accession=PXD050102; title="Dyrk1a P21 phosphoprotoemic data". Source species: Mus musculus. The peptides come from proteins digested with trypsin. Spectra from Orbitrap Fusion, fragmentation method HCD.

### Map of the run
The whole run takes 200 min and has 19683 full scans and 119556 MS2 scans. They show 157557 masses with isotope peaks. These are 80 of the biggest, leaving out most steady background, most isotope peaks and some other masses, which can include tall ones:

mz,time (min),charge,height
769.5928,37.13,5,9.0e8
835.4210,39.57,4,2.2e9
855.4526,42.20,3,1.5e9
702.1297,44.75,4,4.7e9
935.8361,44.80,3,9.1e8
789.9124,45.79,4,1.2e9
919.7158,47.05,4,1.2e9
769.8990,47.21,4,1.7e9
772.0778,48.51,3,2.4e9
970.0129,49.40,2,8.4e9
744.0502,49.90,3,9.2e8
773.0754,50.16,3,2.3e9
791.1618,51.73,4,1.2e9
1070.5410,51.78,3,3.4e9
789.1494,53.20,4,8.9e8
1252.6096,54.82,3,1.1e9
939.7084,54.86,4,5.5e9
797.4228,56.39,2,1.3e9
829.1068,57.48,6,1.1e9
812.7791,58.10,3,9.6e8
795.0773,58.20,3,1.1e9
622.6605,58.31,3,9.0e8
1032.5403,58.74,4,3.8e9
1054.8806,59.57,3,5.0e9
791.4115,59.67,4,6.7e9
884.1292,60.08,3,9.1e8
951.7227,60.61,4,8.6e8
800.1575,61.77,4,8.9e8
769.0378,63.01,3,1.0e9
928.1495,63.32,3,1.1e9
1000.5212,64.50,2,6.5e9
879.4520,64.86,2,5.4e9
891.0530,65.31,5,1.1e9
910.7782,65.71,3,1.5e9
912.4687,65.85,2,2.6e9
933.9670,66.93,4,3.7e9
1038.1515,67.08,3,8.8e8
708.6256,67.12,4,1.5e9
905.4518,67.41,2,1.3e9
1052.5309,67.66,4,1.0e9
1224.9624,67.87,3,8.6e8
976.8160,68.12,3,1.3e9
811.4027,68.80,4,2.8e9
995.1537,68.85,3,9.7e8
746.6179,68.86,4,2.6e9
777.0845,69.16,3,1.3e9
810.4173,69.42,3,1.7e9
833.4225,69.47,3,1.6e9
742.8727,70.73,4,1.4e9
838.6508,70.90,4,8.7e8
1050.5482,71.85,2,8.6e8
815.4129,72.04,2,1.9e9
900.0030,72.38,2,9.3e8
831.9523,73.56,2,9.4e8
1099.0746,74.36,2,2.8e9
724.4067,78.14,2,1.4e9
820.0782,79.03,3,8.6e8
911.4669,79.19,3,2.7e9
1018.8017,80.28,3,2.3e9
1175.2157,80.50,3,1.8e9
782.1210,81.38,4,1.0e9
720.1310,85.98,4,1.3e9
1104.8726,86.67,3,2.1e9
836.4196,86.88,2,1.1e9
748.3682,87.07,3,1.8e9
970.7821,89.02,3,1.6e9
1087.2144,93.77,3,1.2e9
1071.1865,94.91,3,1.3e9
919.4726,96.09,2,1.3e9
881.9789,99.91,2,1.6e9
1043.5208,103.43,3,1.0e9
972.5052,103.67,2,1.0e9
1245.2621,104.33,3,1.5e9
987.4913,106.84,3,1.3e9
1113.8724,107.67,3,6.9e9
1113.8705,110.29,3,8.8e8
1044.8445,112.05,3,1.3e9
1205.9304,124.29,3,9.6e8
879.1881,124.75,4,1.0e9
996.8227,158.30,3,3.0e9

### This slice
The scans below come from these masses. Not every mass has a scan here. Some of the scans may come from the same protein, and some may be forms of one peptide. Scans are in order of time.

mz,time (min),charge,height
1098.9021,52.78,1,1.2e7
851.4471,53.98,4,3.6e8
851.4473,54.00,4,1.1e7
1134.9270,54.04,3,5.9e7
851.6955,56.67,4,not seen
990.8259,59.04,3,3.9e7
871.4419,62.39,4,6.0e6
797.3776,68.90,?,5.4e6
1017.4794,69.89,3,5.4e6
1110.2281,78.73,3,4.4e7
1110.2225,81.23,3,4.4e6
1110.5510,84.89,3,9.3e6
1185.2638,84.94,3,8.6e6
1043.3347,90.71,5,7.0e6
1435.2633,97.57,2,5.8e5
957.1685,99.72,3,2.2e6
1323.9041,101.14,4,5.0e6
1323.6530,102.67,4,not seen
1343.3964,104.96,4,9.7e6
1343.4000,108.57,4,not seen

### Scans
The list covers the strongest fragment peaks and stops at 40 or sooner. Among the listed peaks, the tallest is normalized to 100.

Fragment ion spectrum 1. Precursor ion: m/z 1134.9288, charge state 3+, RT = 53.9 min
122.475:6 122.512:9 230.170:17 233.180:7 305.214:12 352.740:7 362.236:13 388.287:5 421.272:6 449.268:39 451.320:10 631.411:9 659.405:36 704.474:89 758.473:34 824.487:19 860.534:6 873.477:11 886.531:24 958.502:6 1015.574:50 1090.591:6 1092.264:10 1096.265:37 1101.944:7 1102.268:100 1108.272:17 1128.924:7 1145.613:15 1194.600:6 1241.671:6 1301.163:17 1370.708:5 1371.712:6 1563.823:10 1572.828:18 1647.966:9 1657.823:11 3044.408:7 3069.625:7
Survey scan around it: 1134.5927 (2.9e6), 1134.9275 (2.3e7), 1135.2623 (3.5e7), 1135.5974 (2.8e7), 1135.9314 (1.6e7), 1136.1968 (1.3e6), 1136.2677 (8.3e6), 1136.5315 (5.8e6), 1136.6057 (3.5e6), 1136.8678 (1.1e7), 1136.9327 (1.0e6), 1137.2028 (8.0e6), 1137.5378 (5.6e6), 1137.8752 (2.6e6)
Explained peaks:
305.214 tag ion
352.740 y3++
362.236 b1
421.272 a2
449.268 b2
451.320 y1
631.411 a4
659.405 b4
704.474 y3
758.473 b5
824.487 y9-H3PO4++
860.534 y5-H3PO4
873.477 y9++
886.531 b6
958.502 y5
1015.574 b7
1102.268 precursor-H3PO4+++
1128.924 precursor-H2O+++
1145.613 y15-H3PO4++
1194.600 y15++
1241.671 b9
1301.163 b19-H3PO4++
1370.708 b10
1371.712 b10 iso1
1647.966 y9-H3PO4
1657.823 b13
Matches:
1) (+304.21)-GSPIVQEPEEASEPK(+304.21)EESS(+79.97)PRK(+304.21) - confident, 98%
Protein: Ankyrin-2 (Ank2, Q8C8R3)

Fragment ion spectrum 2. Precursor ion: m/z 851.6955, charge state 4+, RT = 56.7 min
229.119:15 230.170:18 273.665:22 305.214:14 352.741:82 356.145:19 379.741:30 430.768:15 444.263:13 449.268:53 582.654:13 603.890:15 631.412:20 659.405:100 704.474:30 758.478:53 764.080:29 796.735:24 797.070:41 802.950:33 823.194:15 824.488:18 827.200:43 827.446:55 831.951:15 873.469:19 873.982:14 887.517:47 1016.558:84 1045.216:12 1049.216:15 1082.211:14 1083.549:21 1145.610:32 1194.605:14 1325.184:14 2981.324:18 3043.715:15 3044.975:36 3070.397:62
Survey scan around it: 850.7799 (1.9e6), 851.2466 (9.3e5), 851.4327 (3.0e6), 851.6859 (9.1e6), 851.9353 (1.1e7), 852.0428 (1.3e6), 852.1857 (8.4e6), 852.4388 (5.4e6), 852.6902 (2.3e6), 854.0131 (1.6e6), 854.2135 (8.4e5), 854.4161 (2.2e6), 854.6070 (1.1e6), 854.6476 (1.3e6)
Against scan 1, the neutral mass is about 0.99 Da heavier. Shared peaks include that scan's b2, b4, b5, y3, y3++, y9++ and y15++. Shifted by that mass: that scan's b6 to 887.517, b7 to 1016.558.
Explained peaks:
229.119 VQ(+0.98) internal
305.214 tag ion
352.741 y3++
356.145 Q(+0.98)EP internal
430.768 y5-H3PO4++
449.268 b2
582.654 y9+++
631.412 a4
659.405 b4
704.474 y3
758.478 b5
796.735 y15+++
797.070 y15+++ iso1
824.488 y9-H3PO4++
827.200 precursor-H3PO4++++
827.446 precursor-H3PO4++++ iso1
873.469 y9++
887.517 b6
1016.558 b7
1145.610 y15-H3PO4++
1194.605 y15++
Matches:
1) (+304.21)-GSPIVQ(+0.98)EPEEASEPK(+304.21)EES(+79.97)SPRK(+304.21) - probable, 90%
Protein: Ankyrin-2 (Ank2, Q8C8R3)

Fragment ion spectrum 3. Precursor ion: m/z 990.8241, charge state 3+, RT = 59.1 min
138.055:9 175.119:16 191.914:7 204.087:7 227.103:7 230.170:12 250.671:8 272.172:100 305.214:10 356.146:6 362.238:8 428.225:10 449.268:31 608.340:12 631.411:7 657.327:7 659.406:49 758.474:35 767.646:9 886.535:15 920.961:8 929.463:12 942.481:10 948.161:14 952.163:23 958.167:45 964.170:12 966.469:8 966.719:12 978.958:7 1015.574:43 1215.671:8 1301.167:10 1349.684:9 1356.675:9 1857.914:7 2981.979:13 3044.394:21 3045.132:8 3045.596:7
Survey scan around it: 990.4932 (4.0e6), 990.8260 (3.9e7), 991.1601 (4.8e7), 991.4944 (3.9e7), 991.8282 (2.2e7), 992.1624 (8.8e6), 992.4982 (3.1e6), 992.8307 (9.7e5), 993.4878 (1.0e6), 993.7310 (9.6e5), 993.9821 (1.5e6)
Relative to scan 1, the neutral mass is about 432.31 Da lighter. Shared peaks include that scan's b1, b2, b4, b5, b6 and b7. Moved by the same mass, divided by the ion's charge: that scan's y9++ to 657.327 (y8++ here).
Explained peaks:
175.119 y1
227.103 EP internal
272.172 y2
305.214 tag ion
356.146 EPE internal
362.238 b1
428.225 y4-H3PO4
449.268 b2
608.340 y8-H3PO4++
631.411 a4
657.327 y8++
659.406 b4
758.474 b5
886.535 b6
929.463 y14-H3PO4++
958.167 precursor-H3PO4+++
1015.574 b7
1215.671 y8-H3PO4
1301.167 b19-H3PO4++
1349.684 b20-H3PO4++
1857.914 y14-H3PO4
Matches:
1) (+304.21)-GSPIVQEPEEASEPK(+304.21)EESS(+79.97)PR - probable, 90%
2) (+304.21)-GSPIVQEPEEASEPK(+304.21)EES(+79.97)SPR - unlikely, 10%
Protein: Ankyrin-2 (Ank2, Q8C8R3)

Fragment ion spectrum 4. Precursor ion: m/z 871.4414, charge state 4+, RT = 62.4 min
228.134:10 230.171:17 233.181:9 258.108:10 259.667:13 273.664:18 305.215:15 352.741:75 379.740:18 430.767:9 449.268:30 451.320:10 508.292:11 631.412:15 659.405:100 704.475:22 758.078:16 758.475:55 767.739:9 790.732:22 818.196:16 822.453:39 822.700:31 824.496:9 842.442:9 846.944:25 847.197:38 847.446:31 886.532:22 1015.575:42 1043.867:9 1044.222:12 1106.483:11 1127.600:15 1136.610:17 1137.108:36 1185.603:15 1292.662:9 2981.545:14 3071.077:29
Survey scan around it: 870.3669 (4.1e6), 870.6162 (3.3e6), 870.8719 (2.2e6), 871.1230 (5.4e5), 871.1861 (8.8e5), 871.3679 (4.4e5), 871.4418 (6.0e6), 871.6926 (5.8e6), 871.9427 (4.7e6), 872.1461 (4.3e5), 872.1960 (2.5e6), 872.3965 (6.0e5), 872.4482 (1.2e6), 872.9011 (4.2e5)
Against scan 1, this peptide measures about 79.97 Da heavier. Shared peaks include scan 1's b2, b4, b5, b6, b7, y1, y3 and y3++.
Explained peaks:
228.134 VQ internal
258.108 QE internal
305.215 tag ion
352.741 y3++
430.767 y5-H3PO4++
449.268 b2
451.320 y1
631.412 a4
659.405 b4
704.475 y3
758.475 b5
846.944 precursor-H3PO4++++
847.197 precursor-H3PO4++++ iso1
847.446 precursor-H3PO4++++ iso2
886.532 b6
1015.575 b7
1185.603 y15-H3PO4++
Matches:
1) (+304.21)-GSPIVQEPEEAS(+79.97)EPK(+304.21)EESS(+79.97)PRK(+304.21) - probable, 85%
Protein: Ankyrin-2 (Ank2, Q8C8R3)

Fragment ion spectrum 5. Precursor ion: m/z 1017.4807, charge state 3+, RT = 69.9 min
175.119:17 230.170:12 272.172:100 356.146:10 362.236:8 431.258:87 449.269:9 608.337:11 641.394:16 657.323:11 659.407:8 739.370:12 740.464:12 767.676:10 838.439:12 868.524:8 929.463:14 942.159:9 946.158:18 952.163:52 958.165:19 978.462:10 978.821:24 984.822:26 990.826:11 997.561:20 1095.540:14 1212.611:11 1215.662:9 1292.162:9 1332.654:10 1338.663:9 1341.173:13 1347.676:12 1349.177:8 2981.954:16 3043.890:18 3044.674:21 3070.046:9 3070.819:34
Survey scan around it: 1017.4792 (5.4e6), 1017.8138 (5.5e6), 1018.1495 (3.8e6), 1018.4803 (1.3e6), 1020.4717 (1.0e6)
Against scan 3, the neutral mass is about 79.97 Da heavier. The peaks in common include scan 3's b1, y1, y2 and y8++. Shifted by that mass: scan 3's b4 to 739.370, b5 to 838.439, b7 to 1095.540.
Explained peaks:
175.119 y1
272.172 y2
356.146 EPE internal
362.236 b1
431.258 b2-H3PO4
608.337 y8-H3PO4++
641.394 b4-H3PO4
657.323 y8++
659.407 EPK(+304.21) internal
739.370 b4
740.464 b5-H3PO4
838.439 b5
868.524 b6-H3PO4
929.463 y14-H3PO4++
984.822 precursor-H3PO4+++
997.561 b7-H3PO4
1095.540 b7
1212.611 y19-H3PO4++
1215.662 y8-H3PO4
Matches:
1) (+304.21)-GS(+79.97)PIVQEPEEASEPK(+304.21)EESS(+79.97)PR - likely, 80%
2) (+304.21)-GS(+79.97)PIVQEPEEASEPK(+304.21)EES(+79.97)SPR - unlikely, 10%
Protein: Ankyrin-2 (Ank2, Q8C8R3)

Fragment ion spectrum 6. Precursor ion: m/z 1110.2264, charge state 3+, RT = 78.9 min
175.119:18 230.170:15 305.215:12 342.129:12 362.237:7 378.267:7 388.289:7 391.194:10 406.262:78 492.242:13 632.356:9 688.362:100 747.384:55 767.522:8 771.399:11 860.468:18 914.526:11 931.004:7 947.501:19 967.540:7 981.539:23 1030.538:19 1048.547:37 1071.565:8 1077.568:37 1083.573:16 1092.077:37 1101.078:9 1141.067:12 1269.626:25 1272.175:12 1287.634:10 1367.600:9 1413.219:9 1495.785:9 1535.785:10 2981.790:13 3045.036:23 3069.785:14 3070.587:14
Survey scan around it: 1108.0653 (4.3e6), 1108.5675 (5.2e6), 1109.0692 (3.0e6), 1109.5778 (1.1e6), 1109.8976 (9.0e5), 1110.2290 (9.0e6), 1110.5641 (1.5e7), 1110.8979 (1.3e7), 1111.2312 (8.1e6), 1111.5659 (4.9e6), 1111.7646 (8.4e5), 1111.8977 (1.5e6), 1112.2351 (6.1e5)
Explained peaks:
175.119 y1
305.215 tag ion
342.129 PED internal
378.267 a1
391.194 y3
406.262 b1
492.242 y4
632.356 b3
688.362 y6
747.384 b4
771.399 y7-H3PO4
860.468 b5
914.526 PPEGTK(+304.21) internal
947.501 b6
981.539 b13++
1030.538 b7-H2O
1048.547 b7
1077.568 precursor-H3PO4+++
1092.077 y17-H3PO4++
1101.078 b15-H2O++
1141.067 y17++
1269.626 y11-H3PO4
1272.175 b18-H3PO4++
1367.600 y11
1413.219 y23-H3PO4++
Matches:
1) (+304.21)-TPEDISTPPEGTK(+304.21)PC(+57.02)LQT(+79.97)PVTSER - confident, 99%
Protein: Ankyrin-2 (Ank2, Q8C8R3)

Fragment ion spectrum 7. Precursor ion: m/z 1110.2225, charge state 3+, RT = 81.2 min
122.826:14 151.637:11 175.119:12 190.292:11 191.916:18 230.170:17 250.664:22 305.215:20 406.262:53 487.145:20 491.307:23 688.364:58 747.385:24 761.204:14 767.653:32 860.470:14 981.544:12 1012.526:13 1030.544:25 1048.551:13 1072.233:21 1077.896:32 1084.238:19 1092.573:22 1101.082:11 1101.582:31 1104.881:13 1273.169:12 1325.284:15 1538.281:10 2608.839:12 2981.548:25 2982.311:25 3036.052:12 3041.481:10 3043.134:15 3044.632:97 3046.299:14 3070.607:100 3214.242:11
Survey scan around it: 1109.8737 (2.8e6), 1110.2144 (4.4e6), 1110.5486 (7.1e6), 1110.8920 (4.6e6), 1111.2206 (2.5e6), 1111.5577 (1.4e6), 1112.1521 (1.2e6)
Same precursor as scan 6, but 2 min later. Shared peaks include scan 6's b1, b4, b5, b7, b13++, y1 and y6.
Explained peaks:
175.119 y1
305.215 tag ion
406.262 b1
688.364 y6
747.385 b4
860.470 b5
981.544 b13++
1030.544 b7-H2O
1048.551 b7
1101.082 b15-H2O++
Matches:
1) (+304.21)-TPEDISTPPEGTK(+304.21)PC(+57.02)LQT(+79.97)PVTSER - probable, 90%
Protein: Ankyrin-2 (Ank2, Q8C8R3)

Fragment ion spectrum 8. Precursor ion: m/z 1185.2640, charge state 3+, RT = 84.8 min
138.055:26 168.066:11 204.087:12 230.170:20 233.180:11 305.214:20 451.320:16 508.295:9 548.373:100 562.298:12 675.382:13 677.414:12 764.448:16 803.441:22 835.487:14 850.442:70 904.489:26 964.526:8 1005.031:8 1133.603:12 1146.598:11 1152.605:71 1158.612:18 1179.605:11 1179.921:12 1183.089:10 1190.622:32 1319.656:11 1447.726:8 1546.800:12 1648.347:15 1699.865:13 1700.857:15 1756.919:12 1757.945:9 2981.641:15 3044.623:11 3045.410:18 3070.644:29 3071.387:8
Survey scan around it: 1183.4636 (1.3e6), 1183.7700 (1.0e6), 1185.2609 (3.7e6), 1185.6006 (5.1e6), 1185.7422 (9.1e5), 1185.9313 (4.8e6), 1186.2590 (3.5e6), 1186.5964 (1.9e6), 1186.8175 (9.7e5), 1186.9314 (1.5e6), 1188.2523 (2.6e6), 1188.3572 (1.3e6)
Explained peaks:
305.214 tag ion
451.320 y1
548.373 y2
562.298 b2
675.382 b3
677.414 y3
764.448 y4
803.441 b4
835.487 y5
850.442 b13-H3PO4++
904.489 b5
964.526 y6
1133.603 b18-H3PO4++
1152.605 precursor-H3PO4+++
1190.622 y8
1319.656 y9
1447.726 y10
1546.800 y11
1699.865 b13-H3PO4
1700.857 b13-H3PO4 iso1
1756.919 y13
Matches:
1) (+304.21)-PC(+57.02)LQTPVTSERGS(+79.97)PIVQEPEEASEPK(+304.21) - probable, 90%
Protein: Ankyrin-2 (Ank2, Q8C8R3)

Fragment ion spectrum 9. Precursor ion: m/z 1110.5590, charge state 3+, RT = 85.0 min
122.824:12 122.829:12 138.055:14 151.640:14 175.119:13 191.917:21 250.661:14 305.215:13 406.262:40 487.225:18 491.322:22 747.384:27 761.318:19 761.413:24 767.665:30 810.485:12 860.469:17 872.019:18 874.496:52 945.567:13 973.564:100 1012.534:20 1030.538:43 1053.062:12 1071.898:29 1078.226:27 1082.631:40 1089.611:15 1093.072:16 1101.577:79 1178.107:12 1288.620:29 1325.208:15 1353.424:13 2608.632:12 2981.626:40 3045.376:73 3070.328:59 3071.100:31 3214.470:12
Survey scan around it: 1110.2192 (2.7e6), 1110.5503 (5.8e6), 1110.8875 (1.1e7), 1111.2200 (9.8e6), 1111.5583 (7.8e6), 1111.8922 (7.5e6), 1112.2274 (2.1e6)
Against scan 6, this peptide measures about 1.00 Da heavier. Shared peaks include scan 6's b1, b4, b5 and y1.
Explained peaks:
175.119 y1
305.215 tag ion
406.262 b1
747.384 b4
860.469 b5
1030.538 b7-H3PO4
1101.577 y17++
1288.620 y11
Matches:
1) (+304.21)-TPEDIS(+79.97)TPPEGTK(+304.21)PC(+57.02)LQ(+0.98)TPVTSER - probable, 90%
Protein: Ankyrin-2 (Ank2, Q8C8R3)

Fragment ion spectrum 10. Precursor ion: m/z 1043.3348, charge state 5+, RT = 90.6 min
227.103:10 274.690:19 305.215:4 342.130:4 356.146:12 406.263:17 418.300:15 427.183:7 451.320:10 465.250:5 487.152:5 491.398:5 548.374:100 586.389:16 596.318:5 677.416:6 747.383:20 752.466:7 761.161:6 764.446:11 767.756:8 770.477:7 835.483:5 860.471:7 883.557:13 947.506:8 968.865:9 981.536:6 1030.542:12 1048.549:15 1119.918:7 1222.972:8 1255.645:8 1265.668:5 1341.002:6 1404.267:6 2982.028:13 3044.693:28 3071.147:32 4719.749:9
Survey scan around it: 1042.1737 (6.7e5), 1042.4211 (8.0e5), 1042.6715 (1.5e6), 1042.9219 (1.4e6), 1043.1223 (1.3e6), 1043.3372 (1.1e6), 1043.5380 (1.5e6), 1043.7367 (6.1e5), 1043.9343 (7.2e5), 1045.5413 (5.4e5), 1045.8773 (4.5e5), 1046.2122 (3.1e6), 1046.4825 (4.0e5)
Explained peaks:
227.103 PE internal
274.690 y2++
305.215 tag ion
342.130 PED internal
356.146 EPE internal
406.263 b1
427.183 PEEA internal
451.320 y1
548.374 y2
677.416 y3
747.383 b4
764.446 y4
835.483 y5
860.471 b5
947.506 b6
981.536 b13++
1030.542 b7-H2O
1048.549 b7
1341.002 b31+++
Matches:
1) (+304.21)-TPEDISTPPEGTK(+304.21)PC(+57.02)LQTPVTSERGS(+79.97)PIVQEPEEASEPK(+304.21) via the M+2 peak - possible, 45%
2) (+304.21)-TPEDISTPPEGTK(+304.21)PC(+57.02)LQT(+79.97)PVTSERGSPIVQEPEEASEPK(+304.21) via the M+2 peak - unlikely, 25%
3) (+304.21)-TPEDISTPPEGTK(+304.21)PC(+57.02)LQTPVTS(+79.97)ERGSPIVQEPEEASEPK(+304.21) via the M+2 peak - unlikely, 10%
4) (+304.21)-TPEDISTPPEGTK(+304.21)PC(+57.02)LQTPVT(+79.97)SERGSPIVQEPEEASEPK(+304.21) via the M+2 peak - unlikely, 5%
Protein: Ankyrin-2 (Ank2, Q8C8R3)

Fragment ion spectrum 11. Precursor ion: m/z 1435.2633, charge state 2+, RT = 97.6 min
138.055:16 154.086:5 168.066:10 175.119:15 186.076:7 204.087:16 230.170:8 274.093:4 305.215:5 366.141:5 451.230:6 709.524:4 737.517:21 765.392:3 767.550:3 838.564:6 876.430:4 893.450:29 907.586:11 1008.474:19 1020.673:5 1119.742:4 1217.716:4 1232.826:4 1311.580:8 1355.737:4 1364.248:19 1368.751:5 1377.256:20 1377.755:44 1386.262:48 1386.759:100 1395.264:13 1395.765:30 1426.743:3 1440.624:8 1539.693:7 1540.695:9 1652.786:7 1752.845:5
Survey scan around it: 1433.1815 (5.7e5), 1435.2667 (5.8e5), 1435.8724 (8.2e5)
Explained peaks:
175.119 y1
305.215 tag ion
451.230 y3
709.524 a1
737.517 b1
765.392 y6
838.564 b2
876.430 y15++
893.450 y7
907.586 b3-H3PO4
1008.474 y8
1020.673 b4-H3PO4
1119.742 b5-H3PO4
1217.716 b5
1232.826 b6-H3PO4
1311.580 y11
1386.262 precursor-H3PO4++
1386.759 precursor-H3PO4++ iso1
1426.743 precursor-NH3++
1440.624 y12
1539.693 y13
1540.695 y13 iso1
1652.786 y14
Matches:
1) (+304.21)-K(+304.21)TS(+79.97)LVIVESTDDQSQVFER - probable, 90%
Protein: Ankyrin-2 (Ank2, Q8C8R3)

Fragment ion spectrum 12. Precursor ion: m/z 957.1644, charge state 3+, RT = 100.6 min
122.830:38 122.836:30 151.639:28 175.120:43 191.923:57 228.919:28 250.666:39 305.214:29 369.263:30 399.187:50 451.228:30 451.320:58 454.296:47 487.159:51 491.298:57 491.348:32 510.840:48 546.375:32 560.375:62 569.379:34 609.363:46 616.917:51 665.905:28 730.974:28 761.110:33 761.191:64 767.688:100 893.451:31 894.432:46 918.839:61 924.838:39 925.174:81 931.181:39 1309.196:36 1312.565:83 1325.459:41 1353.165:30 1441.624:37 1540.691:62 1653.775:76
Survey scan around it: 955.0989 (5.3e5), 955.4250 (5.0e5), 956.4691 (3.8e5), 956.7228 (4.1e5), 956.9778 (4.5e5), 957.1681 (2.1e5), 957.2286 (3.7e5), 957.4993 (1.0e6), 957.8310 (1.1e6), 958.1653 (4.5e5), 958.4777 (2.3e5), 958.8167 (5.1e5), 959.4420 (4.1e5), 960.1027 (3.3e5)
Same neutral mass as scan 11, at another charge, but 3 min later. The peaks in common include that scan's y1, y3 and y7.
Explained peaks:
175.120 y1
305.214 tag ion
369.263 b1++
451.228 y3
454.296 b3-H3PO4++
510.840 b4-H3PO4++
560.375 b5-H3PO4++
609.363 b5++
616.917 b6-H3PO4++
665.905 b6++
730.974 b8-H3PO4++
893.451 y7
Matches:
1) (+304.21)-K(+304.21)TS(+79.97)LVIVESTDDQSQVFER - probable, 90%
2) (+304.21)-K(+304.21)T(+79.97)SLVIVESTDDQSQVFER - unlikely, 10%
Protein: Ankyrin-2 (Ank2, Q8C8R3)

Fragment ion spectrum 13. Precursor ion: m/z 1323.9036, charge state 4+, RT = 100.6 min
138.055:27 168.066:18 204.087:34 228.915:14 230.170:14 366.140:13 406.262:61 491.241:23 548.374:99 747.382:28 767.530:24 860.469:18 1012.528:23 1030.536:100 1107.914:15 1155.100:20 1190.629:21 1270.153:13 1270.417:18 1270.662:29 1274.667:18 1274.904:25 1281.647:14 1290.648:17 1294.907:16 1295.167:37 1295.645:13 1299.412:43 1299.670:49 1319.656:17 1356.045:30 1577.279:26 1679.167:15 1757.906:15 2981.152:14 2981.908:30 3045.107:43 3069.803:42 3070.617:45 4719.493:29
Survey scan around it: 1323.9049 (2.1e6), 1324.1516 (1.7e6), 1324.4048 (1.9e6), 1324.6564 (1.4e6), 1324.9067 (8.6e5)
Explained peaks:
406.262 b1
548.374 y2
747.382 b4
860.469 b5
1012.528 b13-H2O++
1030.536 b7-H3PO4
1190.629 y8
1319.656 y9
Matches:
1) (+304.21)-TPEDIST(+79.97)PPEGTK(+304.21)PC(+57.02)LQTPVTSERGS(+79.97)PIVQEPEEASEPK(+304.21) via the M+2 peak - unlikely, 15%
2) (+304.21)-TPEDIS(+79.97)TPPEGTK(+304.21)PC(+57.02)LQTPVTSERGS(+79.97)PIVQEPEEASEPK(+304.21) via the M+2 peak - unlikely, 10%
3) (+304.21)-TPEDIST(+79.97)PPEGTK(+304.21)PC(+57.02)LQT(+79.97)PVTSERGSPIVQEPEEASEPK(+304.21) via the M+2 peak - unlikely, 5%
4) (+304.21)-TPEDIS(+79.97)TPPEGTK(+304.21)PC(+57.02)LQT(+79.97)PVTSERGSPIVQEPEEASEPK(+304.21) via the M+2 peak - unlikely, 5%
Protein: Ankyrin-2 (Ank2, Q8C8R3), if the peptide is right

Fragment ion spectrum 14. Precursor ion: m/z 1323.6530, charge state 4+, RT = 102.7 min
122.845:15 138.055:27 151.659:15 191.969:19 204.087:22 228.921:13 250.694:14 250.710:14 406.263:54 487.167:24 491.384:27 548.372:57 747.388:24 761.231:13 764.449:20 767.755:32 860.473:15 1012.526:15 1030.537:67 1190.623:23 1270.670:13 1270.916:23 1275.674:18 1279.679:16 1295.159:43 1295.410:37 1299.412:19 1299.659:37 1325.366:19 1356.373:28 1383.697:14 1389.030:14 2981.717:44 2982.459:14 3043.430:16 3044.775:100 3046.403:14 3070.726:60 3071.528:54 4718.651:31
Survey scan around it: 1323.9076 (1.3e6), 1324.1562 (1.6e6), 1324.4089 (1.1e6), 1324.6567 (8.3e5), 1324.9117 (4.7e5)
Explained peaks:
406.263 b1
548.372 y2
747.388 b4
764.449 y4
860.473 b5
1012.526 b13-H2O++
1030.537 b7-H3PO4
1190.623 y8
Matches:
1) (+304.21)-TPEDIST(+79.97)PPEGTK(+304.21)PC(+57.02)LQTPVTSERGS(+79.97)PIVQEPEEASEPK(+304.21) via the M+1 peak - unlikely, 15%
2) (+304.21)-TPEDIS(+79.97)TPPEGTK(+304.21)PC(+57.02)LQTPVTSERGS(+79.97)PIVQEPEEASEPK(+304.21) via the M+1 peak - unlikely, 10%
3) (+304.21)-TPEDIST(+79.97)PPEGTK(+304.21)PC(+57.02)LQT(+79.97)PVTSERGSPIVQEPEEASEPK(+304.21) via the M+1 peak - unlikely, 5%
4) (+304.21)-TPEDIS(+79.97)TPPEGTK(+304.21)PC(+57.02)LQT(+79.97)PVTSERGSPIVQEPEEASEPK(+304.21) via the M+1 peak - unlikely, 5%
Protein: Ankyrin-2 (Ank2, Q8C8R3), if the peptide is right

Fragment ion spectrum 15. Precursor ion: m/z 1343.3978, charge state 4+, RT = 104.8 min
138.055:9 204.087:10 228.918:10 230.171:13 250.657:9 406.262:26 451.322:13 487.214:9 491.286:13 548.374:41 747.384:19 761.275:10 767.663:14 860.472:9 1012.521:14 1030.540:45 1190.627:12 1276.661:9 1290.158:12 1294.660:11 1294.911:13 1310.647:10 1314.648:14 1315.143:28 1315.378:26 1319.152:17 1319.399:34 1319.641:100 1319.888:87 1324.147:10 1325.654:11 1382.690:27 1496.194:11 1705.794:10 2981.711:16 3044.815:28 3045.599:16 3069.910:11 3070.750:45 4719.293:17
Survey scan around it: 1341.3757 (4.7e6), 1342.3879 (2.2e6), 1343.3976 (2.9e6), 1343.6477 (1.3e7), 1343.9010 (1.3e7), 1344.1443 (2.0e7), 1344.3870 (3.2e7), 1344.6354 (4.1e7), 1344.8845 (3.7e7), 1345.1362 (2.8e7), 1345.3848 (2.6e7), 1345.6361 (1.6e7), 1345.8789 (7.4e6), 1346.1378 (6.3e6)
Explained peaks:
406.262 b1
451.322 y1
548.374 y2
747.384 b4
860.472 b5
1012.521 b13-H2O++
1030.540 b7-H3PO4
1190.627 y8
1276.661 y21-H3PO4++
1325.654 y21++
Matches:
1) (+304.21)-TPEDIST(+79.97)PPEGTK(+304.21)PC(+57.02)LQT(+79.97)PVTSERGS(+79.97)PIVQEPEEASEPK(+304.21) - unlikely, 15%
2) (+304.21)-TPEDIS(+79.97)TPPEGTK(+304.21)PC(+57.02)LQT(+79.97)PVTSERGS(+79.97)PIVQEPEEASEPK(+304.21) - unlikely, 15%
3) (+304.21)-TPEDIST(+79.97)PPEGT(+79.97)K(+304.21)PC(+57.02)LQTPVTSERGS(+79.97)PIVQEPEEASEPK(+304.21) - unlikely, 15%
4) (+304.21)-TPEDIS(+79.97)TPPEGT(+79.97)K(+304.21)PC(+57.02)LQTPVTSERGS(+79.97)PIVQEPEEASEPK(+304.21) - unlikely, 15%
Protein: Ankyrin-2 (Ank2, Q8C8R3), if the peptide is right

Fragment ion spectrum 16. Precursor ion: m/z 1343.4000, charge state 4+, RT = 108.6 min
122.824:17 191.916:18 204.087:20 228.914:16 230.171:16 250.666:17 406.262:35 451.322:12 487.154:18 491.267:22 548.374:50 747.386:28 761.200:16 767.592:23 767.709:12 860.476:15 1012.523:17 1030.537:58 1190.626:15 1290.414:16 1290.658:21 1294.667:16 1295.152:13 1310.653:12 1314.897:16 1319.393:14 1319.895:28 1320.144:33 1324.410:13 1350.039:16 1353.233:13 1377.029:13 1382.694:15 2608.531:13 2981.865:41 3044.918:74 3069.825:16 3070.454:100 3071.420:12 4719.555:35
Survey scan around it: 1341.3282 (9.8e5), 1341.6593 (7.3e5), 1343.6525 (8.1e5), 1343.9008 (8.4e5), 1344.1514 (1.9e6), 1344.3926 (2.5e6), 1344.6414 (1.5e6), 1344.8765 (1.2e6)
Explained peaks: -
Matches: no confident match

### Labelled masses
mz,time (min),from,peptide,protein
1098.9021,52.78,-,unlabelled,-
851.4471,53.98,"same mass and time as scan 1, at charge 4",(+304.21)-GSPIVQEPEEASEPK(+304.21)EESS(+79.97)PRK(+304.21),Ank2
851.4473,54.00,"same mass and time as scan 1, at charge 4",(+304.21)-GSPIVQEPEEASEPK(+304.21)EESS(+79.97)PRK(+304.21),Ank2
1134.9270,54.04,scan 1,(+304.21)-GSPIVQEPEEASEPK(+304.21)EESS(+79.97)PRK(+304.21),Ank2
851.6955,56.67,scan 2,(+304.21)-GSPIVQ(+0.98)EPEEASEPK(+304.21)EES(+79.97)SPRK(+304.21),Ank2
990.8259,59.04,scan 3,(+304.21)-GSPIVQEPEEASEPK(+304.21)EESS(+79.97)PR (site uncertain),Ank2
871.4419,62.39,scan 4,(+304.21)-GSPIVQEPEEAS(+79.97)EPK(+304.21)EESS(+79.97)PRK(+304.21),Ank2
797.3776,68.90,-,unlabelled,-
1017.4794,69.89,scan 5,(+304.21)-GS(+79.97)PIVQEPEEASEPK(+304.21)EESS(+79.97)PR (site uncertain),Ank2
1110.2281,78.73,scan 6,(+304.21)-TPEDISTPPEGTK(+304.21)PC(+57.02)LQT(+79.97)PVTSER,Ank2
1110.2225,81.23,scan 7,(+304.21)-TPEDISTPPEGTK(+304.21)PC(+57.02)LQT(+79.97)PVTSER,Ank2
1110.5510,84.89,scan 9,(+304.21)-TPEDIS(+79.97)TPPEGTK(+304.21)PC(+57.02)LQ(+0.98)TPVTSER,Ank2
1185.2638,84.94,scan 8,(+304.21)-PC(+57.02)LQTPVTSERGS(+79.97)PIVQEPEEASEPK(+304.21),Ank2
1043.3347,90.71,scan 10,(+304.21)-TPEDISTPPEGTK(+304.21)PC(+57.02)LQTPVTSERGS(+79.97)PIVQEPEEASEPK(+304.21) via the M+2 peak (site uncertain),Ank2
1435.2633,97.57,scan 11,(+304.21)-K(+304.21)TS(+79.97)LVIVESTDDQSQVFER,Ank2
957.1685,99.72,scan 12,(+304.21)-K(+304.21)TS(+79.97)LVIVESTDDQSQVFER (site uncertain),Ank2
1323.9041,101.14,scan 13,(+304.21)-TPEDIST(+79.97)PPEGTK(+304.21)PC(+57.02)LQTPVTSERGS(+79.97)PIVQEPEEASEPK(+304.21) via the M+2 peak (only a guess),"Ank2, if the peptide is right"
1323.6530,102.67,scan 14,(+304.21)-TPEDIST(+79.97)PPEGTK(+304.21)PC(+57.02)LQTPVTSERGS(+79.97)PIVQEPEEASEPK(+304.21) via the M+1 peak (only a guess),"Ank2, if the peptide is right"
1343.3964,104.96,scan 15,(+304.21)-TPEDIST(+79.97)PPEGTK(+304.21)PC(+57.02)LQT(+79.97)PVTSERGS(+79.97)PIVQEPEEASEPK(+304.21) (only a guess),"Ank2, if the peptide is right"
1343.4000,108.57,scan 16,unlabelled,-

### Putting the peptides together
- Scans 1, 2, 3, 4, 5, 6, 7, 8, 9, 10, 11 and 12: 6 peptides of Ankyrin-2 (Ank2, Q8C8R3). These scans cover residues 3739-3802 of its 3898 residues. Scans 13, 14 and 15 may belong here too.